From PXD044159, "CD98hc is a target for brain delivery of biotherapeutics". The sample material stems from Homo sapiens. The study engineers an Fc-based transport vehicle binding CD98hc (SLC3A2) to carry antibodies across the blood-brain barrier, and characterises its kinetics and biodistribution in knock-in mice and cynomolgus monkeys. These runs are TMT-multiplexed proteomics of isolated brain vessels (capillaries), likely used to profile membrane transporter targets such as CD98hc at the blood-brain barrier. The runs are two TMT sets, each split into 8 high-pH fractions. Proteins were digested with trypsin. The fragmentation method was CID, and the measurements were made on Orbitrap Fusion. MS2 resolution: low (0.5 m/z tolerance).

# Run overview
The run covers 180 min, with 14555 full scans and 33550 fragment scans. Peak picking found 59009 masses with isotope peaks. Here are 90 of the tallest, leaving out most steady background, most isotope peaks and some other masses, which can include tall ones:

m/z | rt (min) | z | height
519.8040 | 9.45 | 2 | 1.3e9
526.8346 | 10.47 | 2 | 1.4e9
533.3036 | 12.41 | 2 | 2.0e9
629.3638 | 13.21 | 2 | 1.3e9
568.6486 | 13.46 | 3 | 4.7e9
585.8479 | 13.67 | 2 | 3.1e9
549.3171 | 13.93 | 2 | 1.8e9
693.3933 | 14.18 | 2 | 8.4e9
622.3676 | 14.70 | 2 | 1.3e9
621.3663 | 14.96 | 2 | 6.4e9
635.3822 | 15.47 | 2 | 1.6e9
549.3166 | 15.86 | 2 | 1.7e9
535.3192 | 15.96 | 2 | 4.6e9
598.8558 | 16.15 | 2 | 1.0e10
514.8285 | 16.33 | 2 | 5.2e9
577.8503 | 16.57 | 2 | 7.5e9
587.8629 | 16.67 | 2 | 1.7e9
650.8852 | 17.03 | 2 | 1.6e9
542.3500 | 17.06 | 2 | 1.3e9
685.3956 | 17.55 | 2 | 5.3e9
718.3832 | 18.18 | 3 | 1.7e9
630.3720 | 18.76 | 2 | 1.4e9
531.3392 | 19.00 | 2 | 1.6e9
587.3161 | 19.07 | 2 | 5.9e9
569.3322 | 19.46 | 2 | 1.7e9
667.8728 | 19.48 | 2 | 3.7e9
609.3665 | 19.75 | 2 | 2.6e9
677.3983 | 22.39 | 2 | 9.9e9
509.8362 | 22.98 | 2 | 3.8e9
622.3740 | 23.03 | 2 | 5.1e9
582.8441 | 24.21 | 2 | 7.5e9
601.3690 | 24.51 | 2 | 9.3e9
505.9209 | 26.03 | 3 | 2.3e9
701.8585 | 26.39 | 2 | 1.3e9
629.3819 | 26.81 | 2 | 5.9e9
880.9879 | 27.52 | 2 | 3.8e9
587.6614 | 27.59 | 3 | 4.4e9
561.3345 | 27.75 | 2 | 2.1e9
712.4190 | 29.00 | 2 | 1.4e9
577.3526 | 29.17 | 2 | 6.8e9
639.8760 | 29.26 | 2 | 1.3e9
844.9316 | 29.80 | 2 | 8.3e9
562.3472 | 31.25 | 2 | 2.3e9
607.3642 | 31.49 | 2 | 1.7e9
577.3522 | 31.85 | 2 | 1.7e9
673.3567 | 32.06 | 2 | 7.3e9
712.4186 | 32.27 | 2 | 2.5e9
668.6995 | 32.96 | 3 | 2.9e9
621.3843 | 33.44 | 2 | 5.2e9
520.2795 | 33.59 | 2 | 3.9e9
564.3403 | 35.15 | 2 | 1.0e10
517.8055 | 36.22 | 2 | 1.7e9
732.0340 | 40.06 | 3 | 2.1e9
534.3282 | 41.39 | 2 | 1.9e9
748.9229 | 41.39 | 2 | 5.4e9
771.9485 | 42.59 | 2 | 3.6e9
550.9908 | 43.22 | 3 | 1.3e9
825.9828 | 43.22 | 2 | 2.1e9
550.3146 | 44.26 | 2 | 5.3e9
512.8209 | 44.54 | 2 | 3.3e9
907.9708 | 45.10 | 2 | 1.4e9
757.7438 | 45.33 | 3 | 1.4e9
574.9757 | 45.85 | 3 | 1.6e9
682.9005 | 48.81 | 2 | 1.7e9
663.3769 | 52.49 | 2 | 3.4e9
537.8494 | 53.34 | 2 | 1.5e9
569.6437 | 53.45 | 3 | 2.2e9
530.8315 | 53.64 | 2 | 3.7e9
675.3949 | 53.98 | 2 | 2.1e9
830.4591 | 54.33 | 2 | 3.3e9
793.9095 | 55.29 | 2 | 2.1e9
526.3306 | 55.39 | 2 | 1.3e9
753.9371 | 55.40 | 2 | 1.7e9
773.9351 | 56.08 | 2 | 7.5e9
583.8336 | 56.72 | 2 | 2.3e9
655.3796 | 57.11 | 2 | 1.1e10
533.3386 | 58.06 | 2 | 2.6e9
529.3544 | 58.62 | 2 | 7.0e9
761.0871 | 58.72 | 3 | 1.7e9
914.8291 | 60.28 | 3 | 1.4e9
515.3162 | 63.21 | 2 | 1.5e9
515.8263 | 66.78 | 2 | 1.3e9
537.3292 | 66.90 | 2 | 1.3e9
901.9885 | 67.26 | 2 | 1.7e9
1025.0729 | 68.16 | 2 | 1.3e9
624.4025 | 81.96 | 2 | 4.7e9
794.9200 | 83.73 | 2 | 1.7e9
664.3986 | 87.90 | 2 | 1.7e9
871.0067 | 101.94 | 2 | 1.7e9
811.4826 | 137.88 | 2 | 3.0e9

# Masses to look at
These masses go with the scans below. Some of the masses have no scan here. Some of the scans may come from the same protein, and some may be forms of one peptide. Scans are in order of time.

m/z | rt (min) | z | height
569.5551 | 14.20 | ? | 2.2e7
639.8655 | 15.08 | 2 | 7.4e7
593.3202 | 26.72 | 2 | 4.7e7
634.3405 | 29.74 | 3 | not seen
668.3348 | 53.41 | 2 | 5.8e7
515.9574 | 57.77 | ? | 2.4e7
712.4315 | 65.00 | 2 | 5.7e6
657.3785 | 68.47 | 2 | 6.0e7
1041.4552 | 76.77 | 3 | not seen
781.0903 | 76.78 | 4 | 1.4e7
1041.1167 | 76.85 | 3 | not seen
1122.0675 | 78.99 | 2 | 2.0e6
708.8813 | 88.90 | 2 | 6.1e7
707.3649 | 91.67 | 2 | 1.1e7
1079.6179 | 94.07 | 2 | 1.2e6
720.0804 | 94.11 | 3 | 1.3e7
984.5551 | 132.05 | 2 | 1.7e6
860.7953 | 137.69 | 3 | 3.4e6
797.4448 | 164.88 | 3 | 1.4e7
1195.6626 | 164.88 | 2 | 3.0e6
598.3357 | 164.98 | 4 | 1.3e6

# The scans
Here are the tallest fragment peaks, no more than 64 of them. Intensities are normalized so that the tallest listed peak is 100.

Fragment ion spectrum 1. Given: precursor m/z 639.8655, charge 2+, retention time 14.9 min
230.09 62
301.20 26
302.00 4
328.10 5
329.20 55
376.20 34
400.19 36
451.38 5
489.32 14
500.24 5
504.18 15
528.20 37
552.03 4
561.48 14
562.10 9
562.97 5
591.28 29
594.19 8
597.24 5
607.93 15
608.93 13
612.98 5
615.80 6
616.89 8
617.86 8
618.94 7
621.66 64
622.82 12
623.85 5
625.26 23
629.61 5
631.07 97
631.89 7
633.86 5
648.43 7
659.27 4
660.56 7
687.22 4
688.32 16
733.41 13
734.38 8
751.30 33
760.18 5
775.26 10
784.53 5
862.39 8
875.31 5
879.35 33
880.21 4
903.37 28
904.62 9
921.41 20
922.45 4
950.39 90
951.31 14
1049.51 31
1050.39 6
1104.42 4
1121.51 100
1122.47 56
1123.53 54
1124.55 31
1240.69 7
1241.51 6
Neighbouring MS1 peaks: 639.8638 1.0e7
Annotation:
301.20	a1
329.20	b1
376.20	y1
400.19	b2
500.24	a3
504.18	y2
528.20	b3
591.28	y3
631.07	parent-18^2+
688.32	b4
751.30	y4
775.26	b5
862.39	y5-17
875.31	a6
879.35	y5
880.21	y5 isotope
903.37	b6
950.39	y6
951.31	y6 isotope
Match: (+229.16)-VAQC(+57.02)SQK(+229.16)
Chance of being right: 99%
Close rivals: none found

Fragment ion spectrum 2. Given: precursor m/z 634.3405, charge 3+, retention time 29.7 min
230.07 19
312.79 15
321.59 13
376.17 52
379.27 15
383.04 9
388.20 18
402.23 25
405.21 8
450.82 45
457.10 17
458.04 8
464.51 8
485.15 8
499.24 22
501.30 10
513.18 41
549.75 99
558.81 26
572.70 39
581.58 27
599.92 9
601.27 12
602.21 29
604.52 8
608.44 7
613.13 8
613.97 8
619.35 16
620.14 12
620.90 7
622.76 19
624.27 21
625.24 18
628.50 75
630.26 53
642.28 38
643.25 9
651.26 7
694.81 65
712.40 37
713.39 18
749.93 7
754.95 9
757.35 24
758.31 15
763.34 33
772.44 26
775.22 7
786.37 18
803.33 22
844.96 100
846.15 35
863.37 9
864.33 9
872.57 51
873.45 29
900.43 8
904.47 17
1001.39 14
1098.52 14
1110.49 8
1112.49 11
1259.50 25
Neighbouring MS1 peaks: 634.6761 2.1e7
Annotation:
321.59	y3^2+
376.17	y1
379.27	y4^2+
402.23	b5^2+
450.82	b6^2+
485.15	b2
499.24	b7^2+
501.30	y6^2+
513.18	y2
549.75	y7^2+
572.70	b8^2+
624.27	y3-18
628.50	parent-18^3+
630.26	b9^2+ or y8^2+
642.28	y3
694.81	b10^2+
757.35	y4
763.34	b11^2+
786.37	b5-17
803.33	b5
900.43	b6
904.47	y5
1001.39	y6
1098.52	y7
1259.50	b9
Match: (+229.16)-RVTGC(+57.02)PPFDEHK(+229.16)
Chance of being right: 99%
Close rivals: none found

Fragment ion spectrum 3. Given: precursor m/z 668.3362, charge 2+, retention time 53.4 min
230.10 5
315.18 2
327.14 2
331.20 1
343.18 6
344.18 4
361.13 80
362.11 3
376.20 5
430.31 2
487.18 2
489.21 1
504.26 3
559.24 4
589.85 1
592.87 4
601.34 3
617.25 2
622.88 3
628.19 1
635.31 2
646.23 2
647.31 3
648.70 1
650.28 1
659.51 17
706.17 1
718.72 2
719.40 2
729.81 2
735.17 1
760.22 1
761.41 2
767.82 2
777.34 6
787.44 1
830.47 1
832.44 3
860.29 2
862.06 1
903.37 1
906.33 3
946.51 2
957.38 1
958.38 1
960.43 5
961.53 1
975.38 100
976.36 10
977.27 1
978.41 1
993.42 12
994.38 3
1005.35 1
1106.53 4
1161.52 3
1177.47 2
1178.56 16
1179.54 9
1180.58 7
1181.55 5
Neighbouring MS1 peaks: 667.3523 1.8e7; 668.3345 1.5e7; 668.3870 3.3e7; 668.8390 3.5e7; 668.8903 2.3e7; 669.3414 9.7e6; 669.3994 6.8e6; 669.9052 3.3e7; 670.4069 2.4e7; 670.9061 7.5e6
Annotation:
343.18	y2-18
361.13	y2
362.11	y2 isotope
601.34	b4
659.51	parent-18^2+
832.44	a6
860.29	b6
975.38	b7
976.36	b7 isotope
1161.52	b8
Match: (+229.16)-TNGVC(+57.02)VDWR
Chance of being right: 98%
Close rivals: none found

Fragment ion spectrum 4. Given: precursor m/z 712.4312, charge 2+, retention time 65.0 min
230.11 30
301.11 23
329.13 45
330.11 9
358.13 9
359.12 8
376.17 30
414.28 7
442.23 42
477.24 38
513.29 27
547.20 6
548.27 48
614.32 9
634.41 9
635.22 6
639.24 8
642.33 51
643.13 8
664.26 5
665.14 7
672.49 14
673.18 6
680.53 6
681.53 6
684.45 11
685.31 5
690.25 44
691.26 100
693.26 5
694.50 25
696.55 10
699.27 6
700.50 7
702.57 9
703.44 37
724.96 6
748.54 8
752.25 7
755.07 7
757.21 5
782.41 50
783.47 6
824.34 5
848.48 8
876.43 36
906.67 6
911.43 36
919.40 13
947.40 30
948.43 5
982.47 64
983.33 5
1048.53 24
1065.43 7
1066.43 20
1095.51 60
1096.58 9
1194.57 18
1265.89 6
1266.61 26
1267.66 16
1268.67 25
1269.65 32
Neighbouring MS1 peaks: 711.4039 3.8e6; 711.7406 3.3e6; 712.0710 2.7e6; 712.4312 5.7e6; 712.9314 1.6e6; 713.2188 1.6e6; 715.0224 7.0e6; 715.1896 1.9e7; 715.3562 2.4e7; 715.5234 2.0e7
Annotation:
301.11	a1
329.13	b1
358.13	y1-18
376.17	y1
414.28	a2
442.23	b2
477.24	y2
513.29	b3
548.27	y3
614.32	a4
642.33	b4
643.13	b4 isotope
693.26	y4-18
703.44	parent-18^2+
782.41	y5
783.47	y5 isotope
848.48	a6
876.43	b6
911.43	y6
947.40	b7
948.43	b7 isotope
982.47	y7
983.33	y7 isotope
1048.53	b8
1095.51	y8
1096.58	y8 isotope
Match: (+229.16)-VIAEAYATK(+229.16)
Chance of being right: 99%
Close rivals: none found

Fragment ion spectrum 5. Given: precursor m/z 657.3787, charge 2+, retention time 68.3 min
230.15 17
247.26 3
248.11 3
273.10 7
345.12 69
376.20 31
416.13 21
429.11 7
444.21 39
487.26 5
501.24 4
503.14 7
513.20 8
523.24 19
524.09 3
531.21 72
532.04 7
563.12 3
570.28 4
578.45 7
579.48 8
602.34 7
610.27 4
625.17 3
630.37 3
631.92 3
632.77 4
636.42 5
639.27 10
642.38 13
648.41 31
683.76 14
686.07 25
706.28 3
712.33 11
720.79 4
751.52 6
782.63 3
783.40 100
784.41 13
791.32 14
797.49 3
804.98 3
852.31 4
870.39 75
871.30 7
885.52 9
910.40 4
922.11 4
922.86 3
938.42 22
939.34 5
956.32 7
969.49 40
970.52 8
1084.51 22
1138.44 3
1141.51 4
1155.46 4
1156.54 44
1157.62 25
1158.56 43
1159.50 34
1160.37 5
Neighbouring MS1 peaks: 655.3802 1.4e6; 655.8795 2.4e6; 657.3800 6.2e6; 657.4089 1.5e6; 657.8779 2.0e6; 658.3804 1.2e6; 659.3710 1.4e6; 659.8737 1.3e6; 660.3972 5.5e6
Annotation:
345.12	b1
376.20	y1
416.13	a2
444.21	b2
503.14	a3
513.20	b3-18
523.24	y2
524.09	y2 isotope
531.21	b3
532.04	b3 isotope
610.27	b4-18
648.41	parent-18^2+
783.40	y4
784.41	y4 isotope
791.32	b5
870.39	y5
871.30	y5 isotope
910.40	a6
938.42	b6
939.34	b6 isotope
969.49	y6
970.52	y6 isotope
Match: (+229.16)-DVSPYFK(+229.16)
Chance of being right: 99%
Close rivals: none found

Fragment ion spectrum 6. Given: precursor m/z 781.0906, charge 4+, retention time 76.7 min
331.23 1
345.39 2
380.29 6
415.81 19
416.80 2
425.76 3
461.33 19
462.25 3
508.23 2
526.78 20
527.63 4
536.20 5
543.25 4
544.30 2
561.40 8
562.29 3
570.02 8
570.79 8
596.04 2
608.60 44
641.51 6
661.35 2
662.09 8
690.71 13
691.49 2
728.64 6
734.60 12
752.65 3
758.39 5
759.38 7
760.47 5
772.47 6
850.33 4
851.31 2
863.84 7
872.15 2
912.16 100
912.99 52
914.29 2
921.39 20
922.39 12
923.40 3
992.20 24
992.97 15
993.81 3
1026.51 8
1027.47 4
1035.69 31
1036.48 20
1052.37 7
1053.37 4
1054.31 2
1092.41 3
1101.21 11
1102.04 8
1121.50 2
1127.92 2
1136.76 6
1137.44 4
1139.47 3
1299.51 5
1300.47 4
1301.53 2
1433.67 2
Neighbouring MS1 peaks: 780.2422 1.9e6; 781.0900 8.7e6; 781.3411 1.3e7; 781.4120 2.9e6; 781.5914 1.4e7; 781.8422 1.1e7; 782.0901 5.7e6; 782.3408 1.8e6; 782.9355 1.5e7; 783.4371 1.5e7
Annotation:
331.23	b1
461.33	b6^2+
526.78	y8^2+ or b7^2+
543.25	b3
544.30	b3 isotope
570.02	y14-18^3+ or b8^2+
608.60	y15^3+
690.71	y17^3+
734.60	y18^3+
850.33	b5
851.31	b5 isotope
912.16	y15^2+
921.39	b6
922.39	b6 isotope
992.20	y16^2+
1026.51	b16-18^2+ or y17-18^2+
1035.69	y17^2+ or b16^2+
1101.21	y18^2+
1136.76	y19^2+
1139.47	b8
1299.51	b9
1300.47	b9 isotope
Match: (+229.16)-TPDFC(+57.02)AMSC(+57.02)PPSLVYNHC(+57.02)EHGC(+57.02)PR
Chance of being right: 90%
Close rivals: none found

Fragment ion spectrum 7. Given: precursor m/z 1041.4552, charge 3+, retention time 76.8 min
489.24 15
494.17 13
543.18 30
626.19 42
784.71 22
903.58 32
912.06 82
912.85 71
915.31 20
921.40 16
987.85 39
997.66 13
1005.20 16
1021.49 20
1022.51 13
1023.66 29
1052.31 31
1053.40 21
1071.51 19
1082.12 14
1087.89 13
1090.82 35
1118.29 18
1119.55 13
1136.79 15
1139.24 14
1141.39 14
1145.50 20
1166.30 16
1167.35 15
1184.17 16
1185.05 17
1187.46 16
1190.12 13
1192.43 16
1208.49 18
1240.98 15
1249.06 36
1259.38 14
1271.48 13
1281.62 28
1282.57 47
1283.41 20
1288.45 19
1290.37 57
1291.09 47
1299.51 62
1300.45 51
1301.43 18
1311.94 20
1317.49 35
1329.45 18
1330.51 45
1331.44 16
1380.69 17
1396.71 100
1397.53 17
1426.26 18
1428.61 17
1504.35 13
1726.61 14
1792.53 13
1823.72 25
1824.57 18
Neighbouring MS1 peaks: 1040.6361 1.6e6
Annotation:
489.24	y4
543.18	b3
626.19	y5
912.06	y15^2+
915.31	y7
921.40	b6
1052.31	y8
1053.40	y8 isotope
1136.79	y19^2+
1166.30	y9
1184.17	b18^2+
1271.48	a9
1290.37	y21^2+
1299.51	b9
1300.45	b9 isotope
1317.49	b20^2+
1329.45	y10
1428.61	y11
Match: (+229.16)-TPDFC(+57.02)AMSC(+57.02)PPSLVYNHC(+57.02)EHGC(+57.02)PR selected as M+1
Chance of being right: 70%
Close rivals: (+229.16)-TPDFC(+57.02)AMSC(+57.02)PPSLVYN(+0.98)HC(+57.02)EHGC(+57.02)PR - 30%
The 1 Da shift has two readings: isotope or deamidation.

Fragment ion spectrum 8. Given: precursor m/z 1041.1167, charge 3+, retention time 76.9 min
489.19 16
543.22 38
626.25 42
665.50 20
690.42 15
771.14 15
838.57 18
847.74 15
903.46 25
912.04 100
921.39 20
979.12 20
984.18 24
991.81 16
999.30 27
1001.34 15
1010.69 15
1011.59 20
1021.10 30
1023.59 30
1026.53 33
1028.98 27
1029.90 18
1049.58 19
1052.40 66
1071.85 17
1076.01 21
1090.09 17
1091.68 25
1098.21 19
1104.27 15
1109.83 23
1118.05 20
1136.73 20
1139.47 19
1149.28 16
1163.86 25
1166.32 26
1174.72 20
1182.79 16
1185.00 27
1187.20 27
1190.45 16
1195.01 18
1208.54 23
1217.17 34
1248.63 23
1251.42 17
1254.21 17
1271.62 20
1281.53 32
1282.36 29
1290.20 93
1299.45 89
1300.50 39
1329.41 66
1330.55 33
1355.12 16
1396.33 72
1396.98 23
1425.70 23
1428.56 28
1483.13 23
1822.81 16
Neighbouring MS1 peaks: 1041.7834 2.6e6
Same neutral mass as scan 6, at another charge and at about the same time. The peaks in common include scan 6's b3, b6, b8, b9, y15^2+, y16^2+ and y19^2+.
Annotation:
489.19	y4
543.22	b3
626.25	y5
771.14	y12^2+
847.74	b13^2+
912.04	y15^2+
921.39	b6
991.81	y16^2+
1026.53	b16-18^2+ or y17-18^2+
1052.40	b7 or y8
1104.27	b17^2+
1136.73	y19^2+
1139.47	b8
1166.32	y9
1248.63	b19^2+
1290.20	y21^2+
1299.45	b9
1300.50	b9 isotope
1329.41	y10
1330.55	y10 isotope
1396.33	y23^2+
1425.70	b22^2+
1428.56	y11
1822.81	y15
Match: (+229.16)-TPDFC(+57.02)AMSC(+57.02)PPSLVYNHC(+57.02)EHGC(+57.02)PR
Chance of being right: 99%
Close rivals: none found

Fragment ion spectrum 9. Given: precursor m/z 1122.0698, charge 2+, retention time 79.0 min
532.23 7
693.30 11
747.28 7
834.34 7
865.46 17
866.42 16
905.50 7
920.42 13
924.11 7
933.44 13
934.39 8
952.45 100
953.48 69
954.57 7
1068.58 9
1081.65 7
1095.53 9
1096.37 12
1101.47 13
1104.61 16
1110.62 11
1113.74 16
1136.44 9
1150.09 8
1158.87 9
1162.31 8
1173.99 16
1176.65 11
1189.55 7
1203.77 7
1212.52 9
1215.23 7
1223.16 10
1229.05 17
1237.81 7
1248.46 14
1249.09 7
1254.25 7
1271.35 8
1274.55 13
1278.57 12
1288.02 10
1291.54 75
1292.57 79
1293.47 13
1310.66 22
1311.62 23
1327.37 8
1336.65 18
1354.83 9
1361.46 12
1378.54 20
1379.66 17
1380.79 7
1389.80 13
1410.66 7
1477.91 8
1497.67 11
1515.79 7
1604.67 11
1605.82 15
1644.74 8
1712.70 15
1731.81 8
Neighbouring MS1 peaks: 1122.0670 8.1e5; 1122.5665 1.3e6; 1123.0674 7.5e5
Annotation:
532.23	b3
747.28	b6
834.34	b7
865.46	y8
905.50	a8
933.44	b8
934.39	b8 isotope
952.45	y9
953.48	y9 isotope
1176.65	b10
1274.55	b11-17
1291.54	b11
1292.57	y12-18
1293.47	y12-18 isotope
1310.66	y12
1311.62	y12 isotope
1378.54	b12
1379.66	b12 isotope
1712.70	b16-18
Match: (+229.16)-NSTGGTSVGWDSPPASPLQR
Chance of being right: 90%
Close rivals: none found

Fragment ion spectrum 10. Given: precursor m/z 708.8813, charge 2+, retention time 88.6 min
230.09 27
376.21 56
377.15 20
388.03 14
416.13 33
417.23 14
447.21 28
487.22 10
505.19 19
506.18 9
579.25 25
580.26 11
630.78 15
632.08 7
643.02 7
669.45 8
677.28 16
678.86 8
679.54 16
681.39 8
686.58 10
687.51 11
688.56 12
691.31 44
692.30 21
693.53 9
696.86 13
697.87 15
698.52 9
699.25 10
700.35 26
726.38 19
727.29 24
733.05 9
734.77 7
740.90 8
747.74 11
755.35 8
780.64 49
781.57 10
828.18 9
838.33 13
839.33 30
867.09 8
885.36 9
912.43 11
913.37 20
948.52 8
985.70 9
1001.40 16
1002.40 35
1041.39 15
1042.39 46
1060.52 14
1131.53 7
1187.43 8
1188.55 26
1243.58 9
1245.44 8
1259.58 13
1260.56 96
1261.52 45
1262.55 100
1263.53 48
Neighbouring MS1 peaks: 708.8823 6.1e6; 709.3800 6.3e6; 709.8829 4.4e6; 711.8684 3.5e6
Annotation:
376.21	y1
377.15	y1 isotope
416.13	b2
487.22	y2-18
505.19	y2
506.18	y2 isotope
579.25	b3
580.26	b3 isotope
691.31	y3
692.30	y3 isotope
726.38	b4
838.33	y4
912.43	b5
1001.40	y5
1041.39	b6
Match: (+229.16)-GEYFWEK(+229.16)
Chance of being right: 99%
Close rivals: none found

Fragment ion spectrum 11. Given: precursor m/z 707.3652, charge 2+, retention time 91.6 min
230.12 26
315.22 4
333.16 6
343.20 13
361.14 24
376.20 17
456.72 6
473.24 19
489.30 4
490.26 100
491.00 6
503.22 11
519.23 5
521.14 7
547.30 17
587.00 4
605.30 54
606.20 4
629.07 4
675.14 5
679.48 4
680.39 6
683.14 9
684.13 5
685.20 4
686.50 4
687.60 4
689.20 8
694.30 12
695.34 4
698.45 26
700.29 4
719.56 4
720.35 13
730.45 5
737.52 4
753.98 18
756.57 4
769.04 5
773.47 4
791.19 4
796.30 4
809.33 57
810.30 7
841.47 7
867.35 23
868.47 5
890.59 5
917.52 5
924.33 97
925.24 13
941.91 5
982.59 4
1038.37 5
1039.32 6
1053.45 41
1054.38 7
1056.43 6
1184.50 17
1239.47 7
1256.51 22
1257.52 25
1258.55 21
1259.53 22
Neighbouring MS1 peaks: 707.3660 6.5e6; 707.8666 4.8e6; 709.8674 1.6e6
Annotation:
333.16	a1
361.14	b1
376.20	y1
473.24	y2-17
490.26	y2
519.23	a2
547.30	b2
605.30	y3
606.20	y3 isotope
694.30	b3
695.34	b3 isotope
698.45	parent-18^2+
720.35	y4
809.33	b4
810.30	b4 isotope
867.35	y5
868.47	y5 isotope
924.33	b5
925.24	b5 isotope
1038.37	b6
1053.45	y6
1054.38	y6 isotope
Match: (+229.16)-MWFDDNK(+229.16)
Chance of being right: 99%
Close rivals: none found

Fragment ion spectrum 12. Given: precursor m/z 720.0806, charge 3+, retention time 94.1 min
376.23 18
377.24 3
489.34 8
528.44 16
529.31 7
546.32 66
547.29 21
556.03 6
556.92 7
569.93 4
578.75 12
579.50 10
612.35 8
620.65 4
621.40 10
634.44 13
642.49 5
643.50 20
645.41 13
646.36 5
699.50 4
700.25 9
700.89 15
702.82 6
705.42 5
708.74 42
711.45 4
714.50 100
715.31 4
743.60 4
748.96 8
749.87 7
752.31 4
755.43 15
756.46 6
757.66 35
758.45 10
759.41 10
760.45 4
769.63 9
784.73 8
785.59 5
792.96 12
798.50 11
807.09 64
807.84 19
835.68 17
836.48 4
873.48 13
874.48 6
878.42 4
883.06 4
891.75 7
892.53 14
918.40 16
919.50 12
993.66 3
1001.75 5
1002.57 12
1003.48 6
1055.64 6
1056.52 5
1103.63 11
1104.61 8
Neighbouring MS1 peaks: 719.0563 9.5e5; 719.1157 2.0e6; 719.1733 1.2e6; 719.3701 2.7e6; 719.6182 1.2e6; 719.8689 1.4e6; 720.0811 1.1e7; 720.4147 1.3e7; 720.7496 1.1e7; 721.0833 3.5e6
Annotation:
376.23	y1
377.24	y1 isotope
489.34	y2
528.44	b7^2+
546.32	y3
547.29	y3 isotope
578.75	b8^2+
634.44	b9-18^2+
642.49	b4
643.50	b9^2+
645.41	y4
646.36	y4 isotope
700.25	b10^2+
755.43	b5
756.46	b5 isotope
757.66	b11^2+
759.41	y5
760.45	y5 isotope
807.09	b12^2+
835.68	b13^2+
873.48	y6
874.48	y6 isotope
918.40	b6
1002.57	y7
1003.48	y7 isotope
1055.64	b7
1103.63	y8
1104.61	y8 isotope
Match: (+229.16)-EGLLLYHTENNVGLK(+229.16)
Chance of being right: 99%
Close rivals: none found

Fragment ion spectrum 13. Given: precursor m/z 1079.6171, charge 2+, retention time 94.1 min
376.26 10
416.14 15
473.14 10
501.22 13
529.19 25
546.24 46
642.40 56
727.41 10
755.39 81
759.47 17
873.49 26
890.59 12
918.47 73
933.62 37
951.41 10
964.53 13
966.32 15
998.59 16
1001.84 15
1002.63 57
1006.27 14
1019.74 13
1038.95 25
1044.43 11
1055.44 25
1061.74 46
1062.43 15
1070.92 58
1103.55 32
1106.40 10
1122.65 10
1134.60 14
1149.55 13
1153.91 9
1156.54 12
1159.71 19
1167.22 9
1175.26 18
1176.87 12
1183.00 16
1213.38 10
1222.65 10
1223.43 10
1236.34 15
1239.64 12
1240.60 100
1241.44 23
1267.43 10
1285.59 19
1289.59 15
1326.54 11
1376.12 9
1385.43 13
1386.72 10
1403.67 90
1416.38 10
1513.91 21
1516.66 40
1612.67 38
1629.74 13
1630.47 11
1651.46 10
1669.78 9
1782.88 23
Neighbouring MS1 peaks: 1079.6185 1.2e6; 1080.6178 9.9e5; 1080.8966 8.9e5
The same neutral mass as scan 12, at another charge and at about the same time. The peaks in common include that scan's b6, b7, y1, y3, y5, y6, y7 and y8.
Annotation:
376.26	y1
416.14	b2
501.22	a3
529.19	b3
546.24	y3
642.40	b4
727.41	a5
755.39	b5
759.47	y5
873.49	y6
890.59	a6
918.47	b6
1002.63	y7
1055.44	b7
1070.92	parent-18^2+
1103.55	y8
1156.54	b8
1222.65	y9-18
1240.60	y9
1241.44	y9 isotope
1285.59	b9
1386.72	y10-17
1403.67	y10
1516.66	y11
1612.67	b12
1629.74	y12
1669.78	b13
1782.88	b14
Match: (+229.16)-EGLLLYHTENNVGLK(+229.16)
Chance of being right: 99%
Close rivals: none found

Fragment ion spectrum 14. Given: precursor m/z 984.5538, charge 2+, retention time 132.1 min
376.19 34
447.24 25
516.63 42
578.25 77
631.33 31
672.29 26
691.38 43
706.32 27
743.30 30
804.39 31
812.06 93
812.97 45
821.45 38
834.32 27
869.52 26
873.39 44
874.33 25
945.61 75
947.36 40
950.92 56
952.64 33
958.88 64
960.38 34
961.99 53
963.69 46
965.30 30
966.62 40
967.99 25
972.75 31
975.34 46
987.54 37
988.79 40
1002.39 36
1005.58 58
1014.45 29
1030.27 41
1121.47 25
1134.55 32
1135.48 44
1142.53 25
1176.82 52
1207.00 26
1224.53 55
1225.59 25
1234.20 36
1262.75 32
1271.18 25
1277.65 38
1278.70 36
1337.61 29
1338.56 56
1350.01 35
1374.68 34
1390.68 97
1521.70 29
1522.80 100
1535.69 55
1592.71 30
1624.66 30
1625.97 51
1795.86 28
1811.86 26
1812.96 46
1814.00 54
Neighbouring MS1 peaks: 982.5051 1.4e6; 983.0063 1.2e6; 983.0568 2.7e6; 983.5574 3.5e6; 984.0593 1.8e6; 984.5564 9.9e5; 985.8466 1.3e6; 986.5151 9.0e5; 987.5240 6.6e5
Annotation:
376.19	y1
447.24	y2
578.25	y3
691.38	y4
706.32	b4
804.39	y5
834.32	b5
975.34	parent-18^2+
1005.58	y7
1134.55	y8
1262.75	y9
1277.65	b9
1278.70	b9 isotope
1390.68	b10
1521.70	b11
1522.80	y11
1592.71	b12
Match: (+229.16)-SEFLQESNLIMAK(+229.16)
Chance of being right: 90%
Close rivals: none found

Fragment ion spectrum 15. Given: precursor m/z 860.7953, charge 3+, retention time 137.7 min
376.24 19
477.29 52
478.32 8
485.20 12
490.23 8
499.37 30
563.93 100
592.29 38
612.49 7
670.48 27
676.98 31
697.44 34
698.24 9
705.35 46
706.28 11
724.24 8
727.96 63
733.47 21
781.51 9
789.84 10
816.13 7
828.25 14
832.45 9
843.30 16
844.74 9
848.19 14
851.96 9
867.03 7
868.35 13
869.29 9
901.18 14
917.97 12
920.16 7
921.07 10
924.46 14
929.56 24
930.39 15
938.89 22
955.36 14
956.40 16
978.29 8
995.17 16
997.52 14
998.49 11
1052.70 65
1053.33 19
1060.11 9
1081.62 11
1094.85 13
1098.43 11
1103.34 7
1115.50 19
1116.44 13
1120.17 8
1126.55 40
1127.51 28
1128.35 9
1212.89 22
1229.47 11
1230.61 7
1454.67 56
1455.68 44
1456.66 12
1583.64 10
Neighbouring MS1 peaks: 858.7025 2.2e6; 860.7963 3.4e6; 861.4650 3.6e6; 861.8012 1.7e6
Annotation:
376.24	y1
477.29	y2
478.32	y2 isotope
490.23	b6-18^2+
499.37	b6^2+
563.93	b7^2+
592.29	y3
612.49	b8^2+
670.48	y9-18^2+
676.98	b9^2+
697.44	b4
698.24	b4 isotope
705.35	y4
706.28	y4 isotope
724.24	b10-18^2+
727.96	y10^2+
733.47	b10^2+
832.45	a5
851.96	y12-18^2+
868.35	y5
869.29	y5 isotope
929.56	b13-18^2+
938.89	b13^2+
955.36	y6
995.17	b14^2+
997.52	b6
998.49	b6 isotope
1052.70	b15^2+
1103.34	b16^2+
1115.50	y7
1116.44	y7 isotope
1126.55	b7
1127.51	b7 isotope
1454.67	y10
1455.68	y10 isotope
1583.64	y11
Match: (+229.16)-LLIQYHEPELC(+57.02)SYLDTK(+229.16)
Chance of being right: 99%
Close rivals: none found

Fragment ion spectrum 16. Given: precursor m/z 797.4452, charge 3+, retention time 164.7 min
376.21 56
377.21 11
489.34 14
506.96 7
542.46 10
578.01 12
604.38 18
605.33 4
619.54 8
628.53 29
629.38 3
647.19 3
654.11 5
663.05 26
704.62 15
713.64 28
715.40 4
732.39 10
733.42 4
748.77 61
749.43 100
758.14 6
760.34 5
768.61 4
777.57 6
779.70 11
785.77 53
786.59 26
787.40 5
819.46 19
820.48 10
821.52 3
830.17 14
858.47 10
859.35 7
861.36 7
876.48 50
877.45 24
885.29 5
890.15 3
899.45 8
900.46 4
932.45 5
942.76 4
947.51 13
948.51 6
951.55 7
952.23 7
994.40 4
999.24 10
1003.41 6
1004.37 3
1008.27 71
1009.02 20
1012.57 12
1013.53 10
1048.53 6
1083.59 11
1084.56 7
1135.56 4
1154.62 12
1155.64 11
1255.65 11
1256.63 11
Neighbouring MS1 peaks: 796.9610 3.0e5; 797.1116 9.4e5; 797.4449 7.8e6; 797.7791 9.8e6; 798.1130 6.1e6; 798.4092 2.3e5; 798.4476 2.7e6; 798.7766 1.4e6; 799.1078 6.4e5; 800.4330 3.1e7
Annotation:
376.21	y1
377.21	y1 isotope
489.34	y2
542.46	b8^2+
578.01	b9^2+
604.38	y3
605.33	y3 isotope
628.53	b10^2+
663.05	b11-18^2+
713.64	b12-18^2+
732.39	y4
733.42	y4 isotope
748.77	b13-18^2+
758.14	b13^2+
777.57	b14-18^2+
819.46	y5
820.48	y5 isotope
830.17	b15^2+
858.47	y6-18
859.35	y6-18 isotope
876.48	y6
877.45	y6 isotope
899.45	b6
900.46	b6 isotope
947.51	y7
948.51	y7 isotope
951.55	b17^2+
999.24	b18-18^2+
1008.27	b18^2+
1012.57	b7
1048.53	y8
1083.59	b8
1084.56	b8 isotope
1135.56	y9
1154.62	b9
1155.64	b9 isotope
1255.65	b10
Match: (+229.16)-DELQALLAATSTAGSQDIK(+229.16)
Chance of being right: 99%
Close rivals: none found

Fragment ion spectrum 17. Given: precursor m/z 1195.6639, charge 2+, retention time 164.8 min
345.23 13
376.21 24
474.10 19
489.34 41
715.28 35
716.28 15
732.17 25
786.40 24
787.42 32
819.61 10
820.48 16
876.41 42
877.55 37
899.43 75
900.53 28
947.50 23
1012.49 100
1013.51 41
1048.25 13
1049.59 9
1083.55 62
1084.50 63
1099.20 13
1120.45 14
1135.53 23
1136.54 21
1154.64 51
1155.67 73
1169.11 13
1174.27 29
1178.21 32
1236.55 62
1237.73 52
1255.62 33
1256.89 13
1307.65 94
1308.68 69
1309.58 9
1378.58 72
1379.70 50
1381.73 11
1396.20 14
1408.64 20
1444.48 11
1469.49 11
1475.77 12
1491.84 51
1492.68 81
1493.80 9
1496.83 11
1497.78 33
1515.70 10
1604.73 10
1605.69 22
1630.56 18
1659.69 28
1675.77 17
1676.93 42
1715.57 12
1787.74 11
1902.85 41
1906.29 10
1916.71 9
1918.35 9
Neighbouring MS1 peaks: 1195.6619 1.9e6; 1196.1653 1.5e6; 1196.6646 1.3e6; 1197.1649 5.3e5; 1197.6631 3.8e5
The same neutral mass as scan 16, in a different charge state and at about the same time. Recurring here: that scan's b8, b9, b10, y1, y2, y6, y7 and y9.
Annotation:
345.23	b1
376.21	y1
474.10	b2
489.34	y2
715.28	b4
716.28	b4 isotope
786.40	b5
876.41	y6
899.43	b6
900.53	b6 isotope
947.50	y7
1012.49	b7
1013.51	b7 isotope
1083.55	b8
1135.53	y9
1154.64	b9
1236.55	y10
1237.73	y10 isotope
1255.62	b10
1307.65	y11
1308.68	y11 isotope
1378.58	y12
1379.70	y12 isotope
1491.84	y13
1496.83	b13-18
1604.73	y14
1675.77	y15
Match: (+229.16)-DELQALLAATSTAGSQDIK(+229.16)
Chance of being right: 99%
Close rivals: none found

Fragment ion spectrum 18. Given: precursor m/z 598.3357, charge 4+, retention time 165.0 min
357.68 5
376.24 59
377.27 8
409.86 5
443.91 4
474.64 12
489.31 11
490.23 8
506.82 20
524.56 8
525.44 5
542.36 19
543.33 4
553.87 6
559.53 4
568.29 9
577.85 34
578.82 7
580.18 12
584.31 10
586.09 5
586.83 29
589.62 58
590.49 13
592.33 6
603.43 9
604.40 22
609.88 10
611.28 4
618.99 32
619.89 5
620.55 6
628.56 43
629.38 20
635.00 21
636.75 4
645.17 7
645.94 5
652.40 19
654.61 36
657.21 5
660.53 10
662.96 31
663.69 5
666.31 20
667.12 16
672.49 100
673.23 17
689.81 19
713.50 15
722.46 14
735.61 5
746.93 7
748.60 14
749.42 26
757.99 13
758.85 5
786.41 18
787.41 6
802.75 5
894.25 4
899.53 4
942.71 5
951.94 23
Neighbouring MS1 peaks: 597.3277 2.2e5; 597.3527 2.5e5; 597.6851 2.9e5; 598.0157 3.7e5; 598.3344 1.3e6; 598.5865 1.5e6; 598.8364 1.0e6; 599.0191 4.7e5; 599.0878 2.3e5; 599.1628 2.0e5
The same neutral mass as scan 16, in a different charge state and at about the same time. The peaks in common include that scan's b6, b9^2+, b10^2+, b13^2+, b17^2+, y1, y2 and y3.
Annotation:
376.24	y1
377.27	y1 isotope
489.31	y2
568.29	y9^2+
577.85	b9^2+
604.40	y3
618.99	y10^2+
628.56	b10^2+
654.61	y11^2+
662.96	b11-18^2+
689.81	y12^2+
713.50	b12-18^2+
722.46	b12^2+
757.99	b13^2+
786.41	b5 or b14^2+
899.53	b6
951.94	b17^2+
Match: (+229.16)-DELQALLAATSTAGSQDIK(+229.16)
Chance of being right: 99%
Close rivals: none found

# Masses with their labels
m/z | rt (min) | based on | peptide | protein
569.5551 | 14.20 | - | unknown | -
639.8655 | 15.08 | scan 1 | (+229.16)-VAQC(+57.02)SQK(+229.16) | VWF
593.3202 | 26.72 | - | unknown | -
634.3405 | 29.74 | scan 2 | (+229.16)-RVTGC(+57.02)PPFDEHK(+229.16) | VWF
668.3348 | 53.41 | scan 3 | (+229.16)-TNGVC(+57.02)VDWR | VWF
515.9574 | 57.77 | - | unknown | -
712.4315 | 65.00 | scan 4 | (+229.16)-VIAEAYATK(+229.16) | TTC7B
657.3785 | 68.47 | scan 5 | (+229.16)-DVSPYFK(+229.16) | SNTA1 (or a close relative)
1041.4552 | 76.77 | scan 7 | (+229.16)-TPDFC(+57.02)AMSC(+57.02)PPSLVYNHC(+57.02)EHGC(+57.02)PR selected as M+1 (uncertain) | VWF
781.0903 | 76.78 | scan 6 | (+229.16)-TPDFC(+57.02)AMSC(+57.02)PPSLVYNHC(+57.02)EHGC(+57.02)PR | VWF
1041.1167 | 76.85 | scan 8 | (+229.16)-TPDFC(+57.02)AMSC(+57.02)PPSLVYNHC(+57.02)EHGC(+57.02)PR | VWF
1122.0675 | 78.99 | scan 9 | (+229.16)-NSTGGTSVGWDSPPASPLQR | SNTA1
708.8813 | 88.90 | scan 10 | (+229.16)-GEYFWEK(+229.16) | VWF
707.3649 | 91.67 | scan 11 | (+229.16)-MWFDDNK(+229.16) | TSPAN9
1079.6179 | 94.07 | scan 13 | (+229.16)-EGLLLYHTENNVGLK(+229.16) | TSPAN9
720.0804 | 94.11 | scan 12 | (+229.16)-EGLLLYHTENNVGLK(+229.16) | TSPAN9
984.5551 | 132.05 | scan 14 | (+229.16)-SEFLQESNLIMAK(+229.16) | TTC7B
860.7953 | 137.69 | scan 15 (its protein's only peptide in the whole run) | (+229.16)-LLIQYHEPELC(+57.02)SYLDTK(+229.16) | TBC1D23 (rests on one peptide)
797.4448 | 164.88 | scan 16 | (+229.16)-DELQALLAATSTAGSQDIK(+229.16) | SNTA1
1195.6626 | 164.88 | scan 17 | (+229.16)-DELQALLAATSTAGSQDIK(+229.16) | SNTA1
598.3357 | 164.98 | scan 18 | (+229.16)-DELQALLAATSTAGSQDIK(+229.16) | SNTA1

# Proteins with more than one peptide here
- Scans 1, 2, 3, 6, 7, 8 and 10: 5 peptides of von Willebrand factor (VWF, P04275). These scans cover residues 2186-2218, 2465-2471 and 2682-2700 of its 2813 residues.
- Scans 4 and 14: 2 peptides of Tetratricopeptide repeat protein 7B (TTC7B, Q86TV6). These scans cover residues 93-105 and 140-148 of its 843 residues.
- Scans 5, 9, 16, 17 and 18: 3 peptides of Alpha-1-syntrophin (SNTA1, Q13424). These scans cover residues 171-197 and 277-295 of its 505 residues. 1 of the peptides could also come from a close relative.
- Scans 11, 12 and 13: 2 peptides of Tetraspanin-9 (TSPAN9, O75954). These scans cover residues 121-135 and 196-202 of its 239 residues.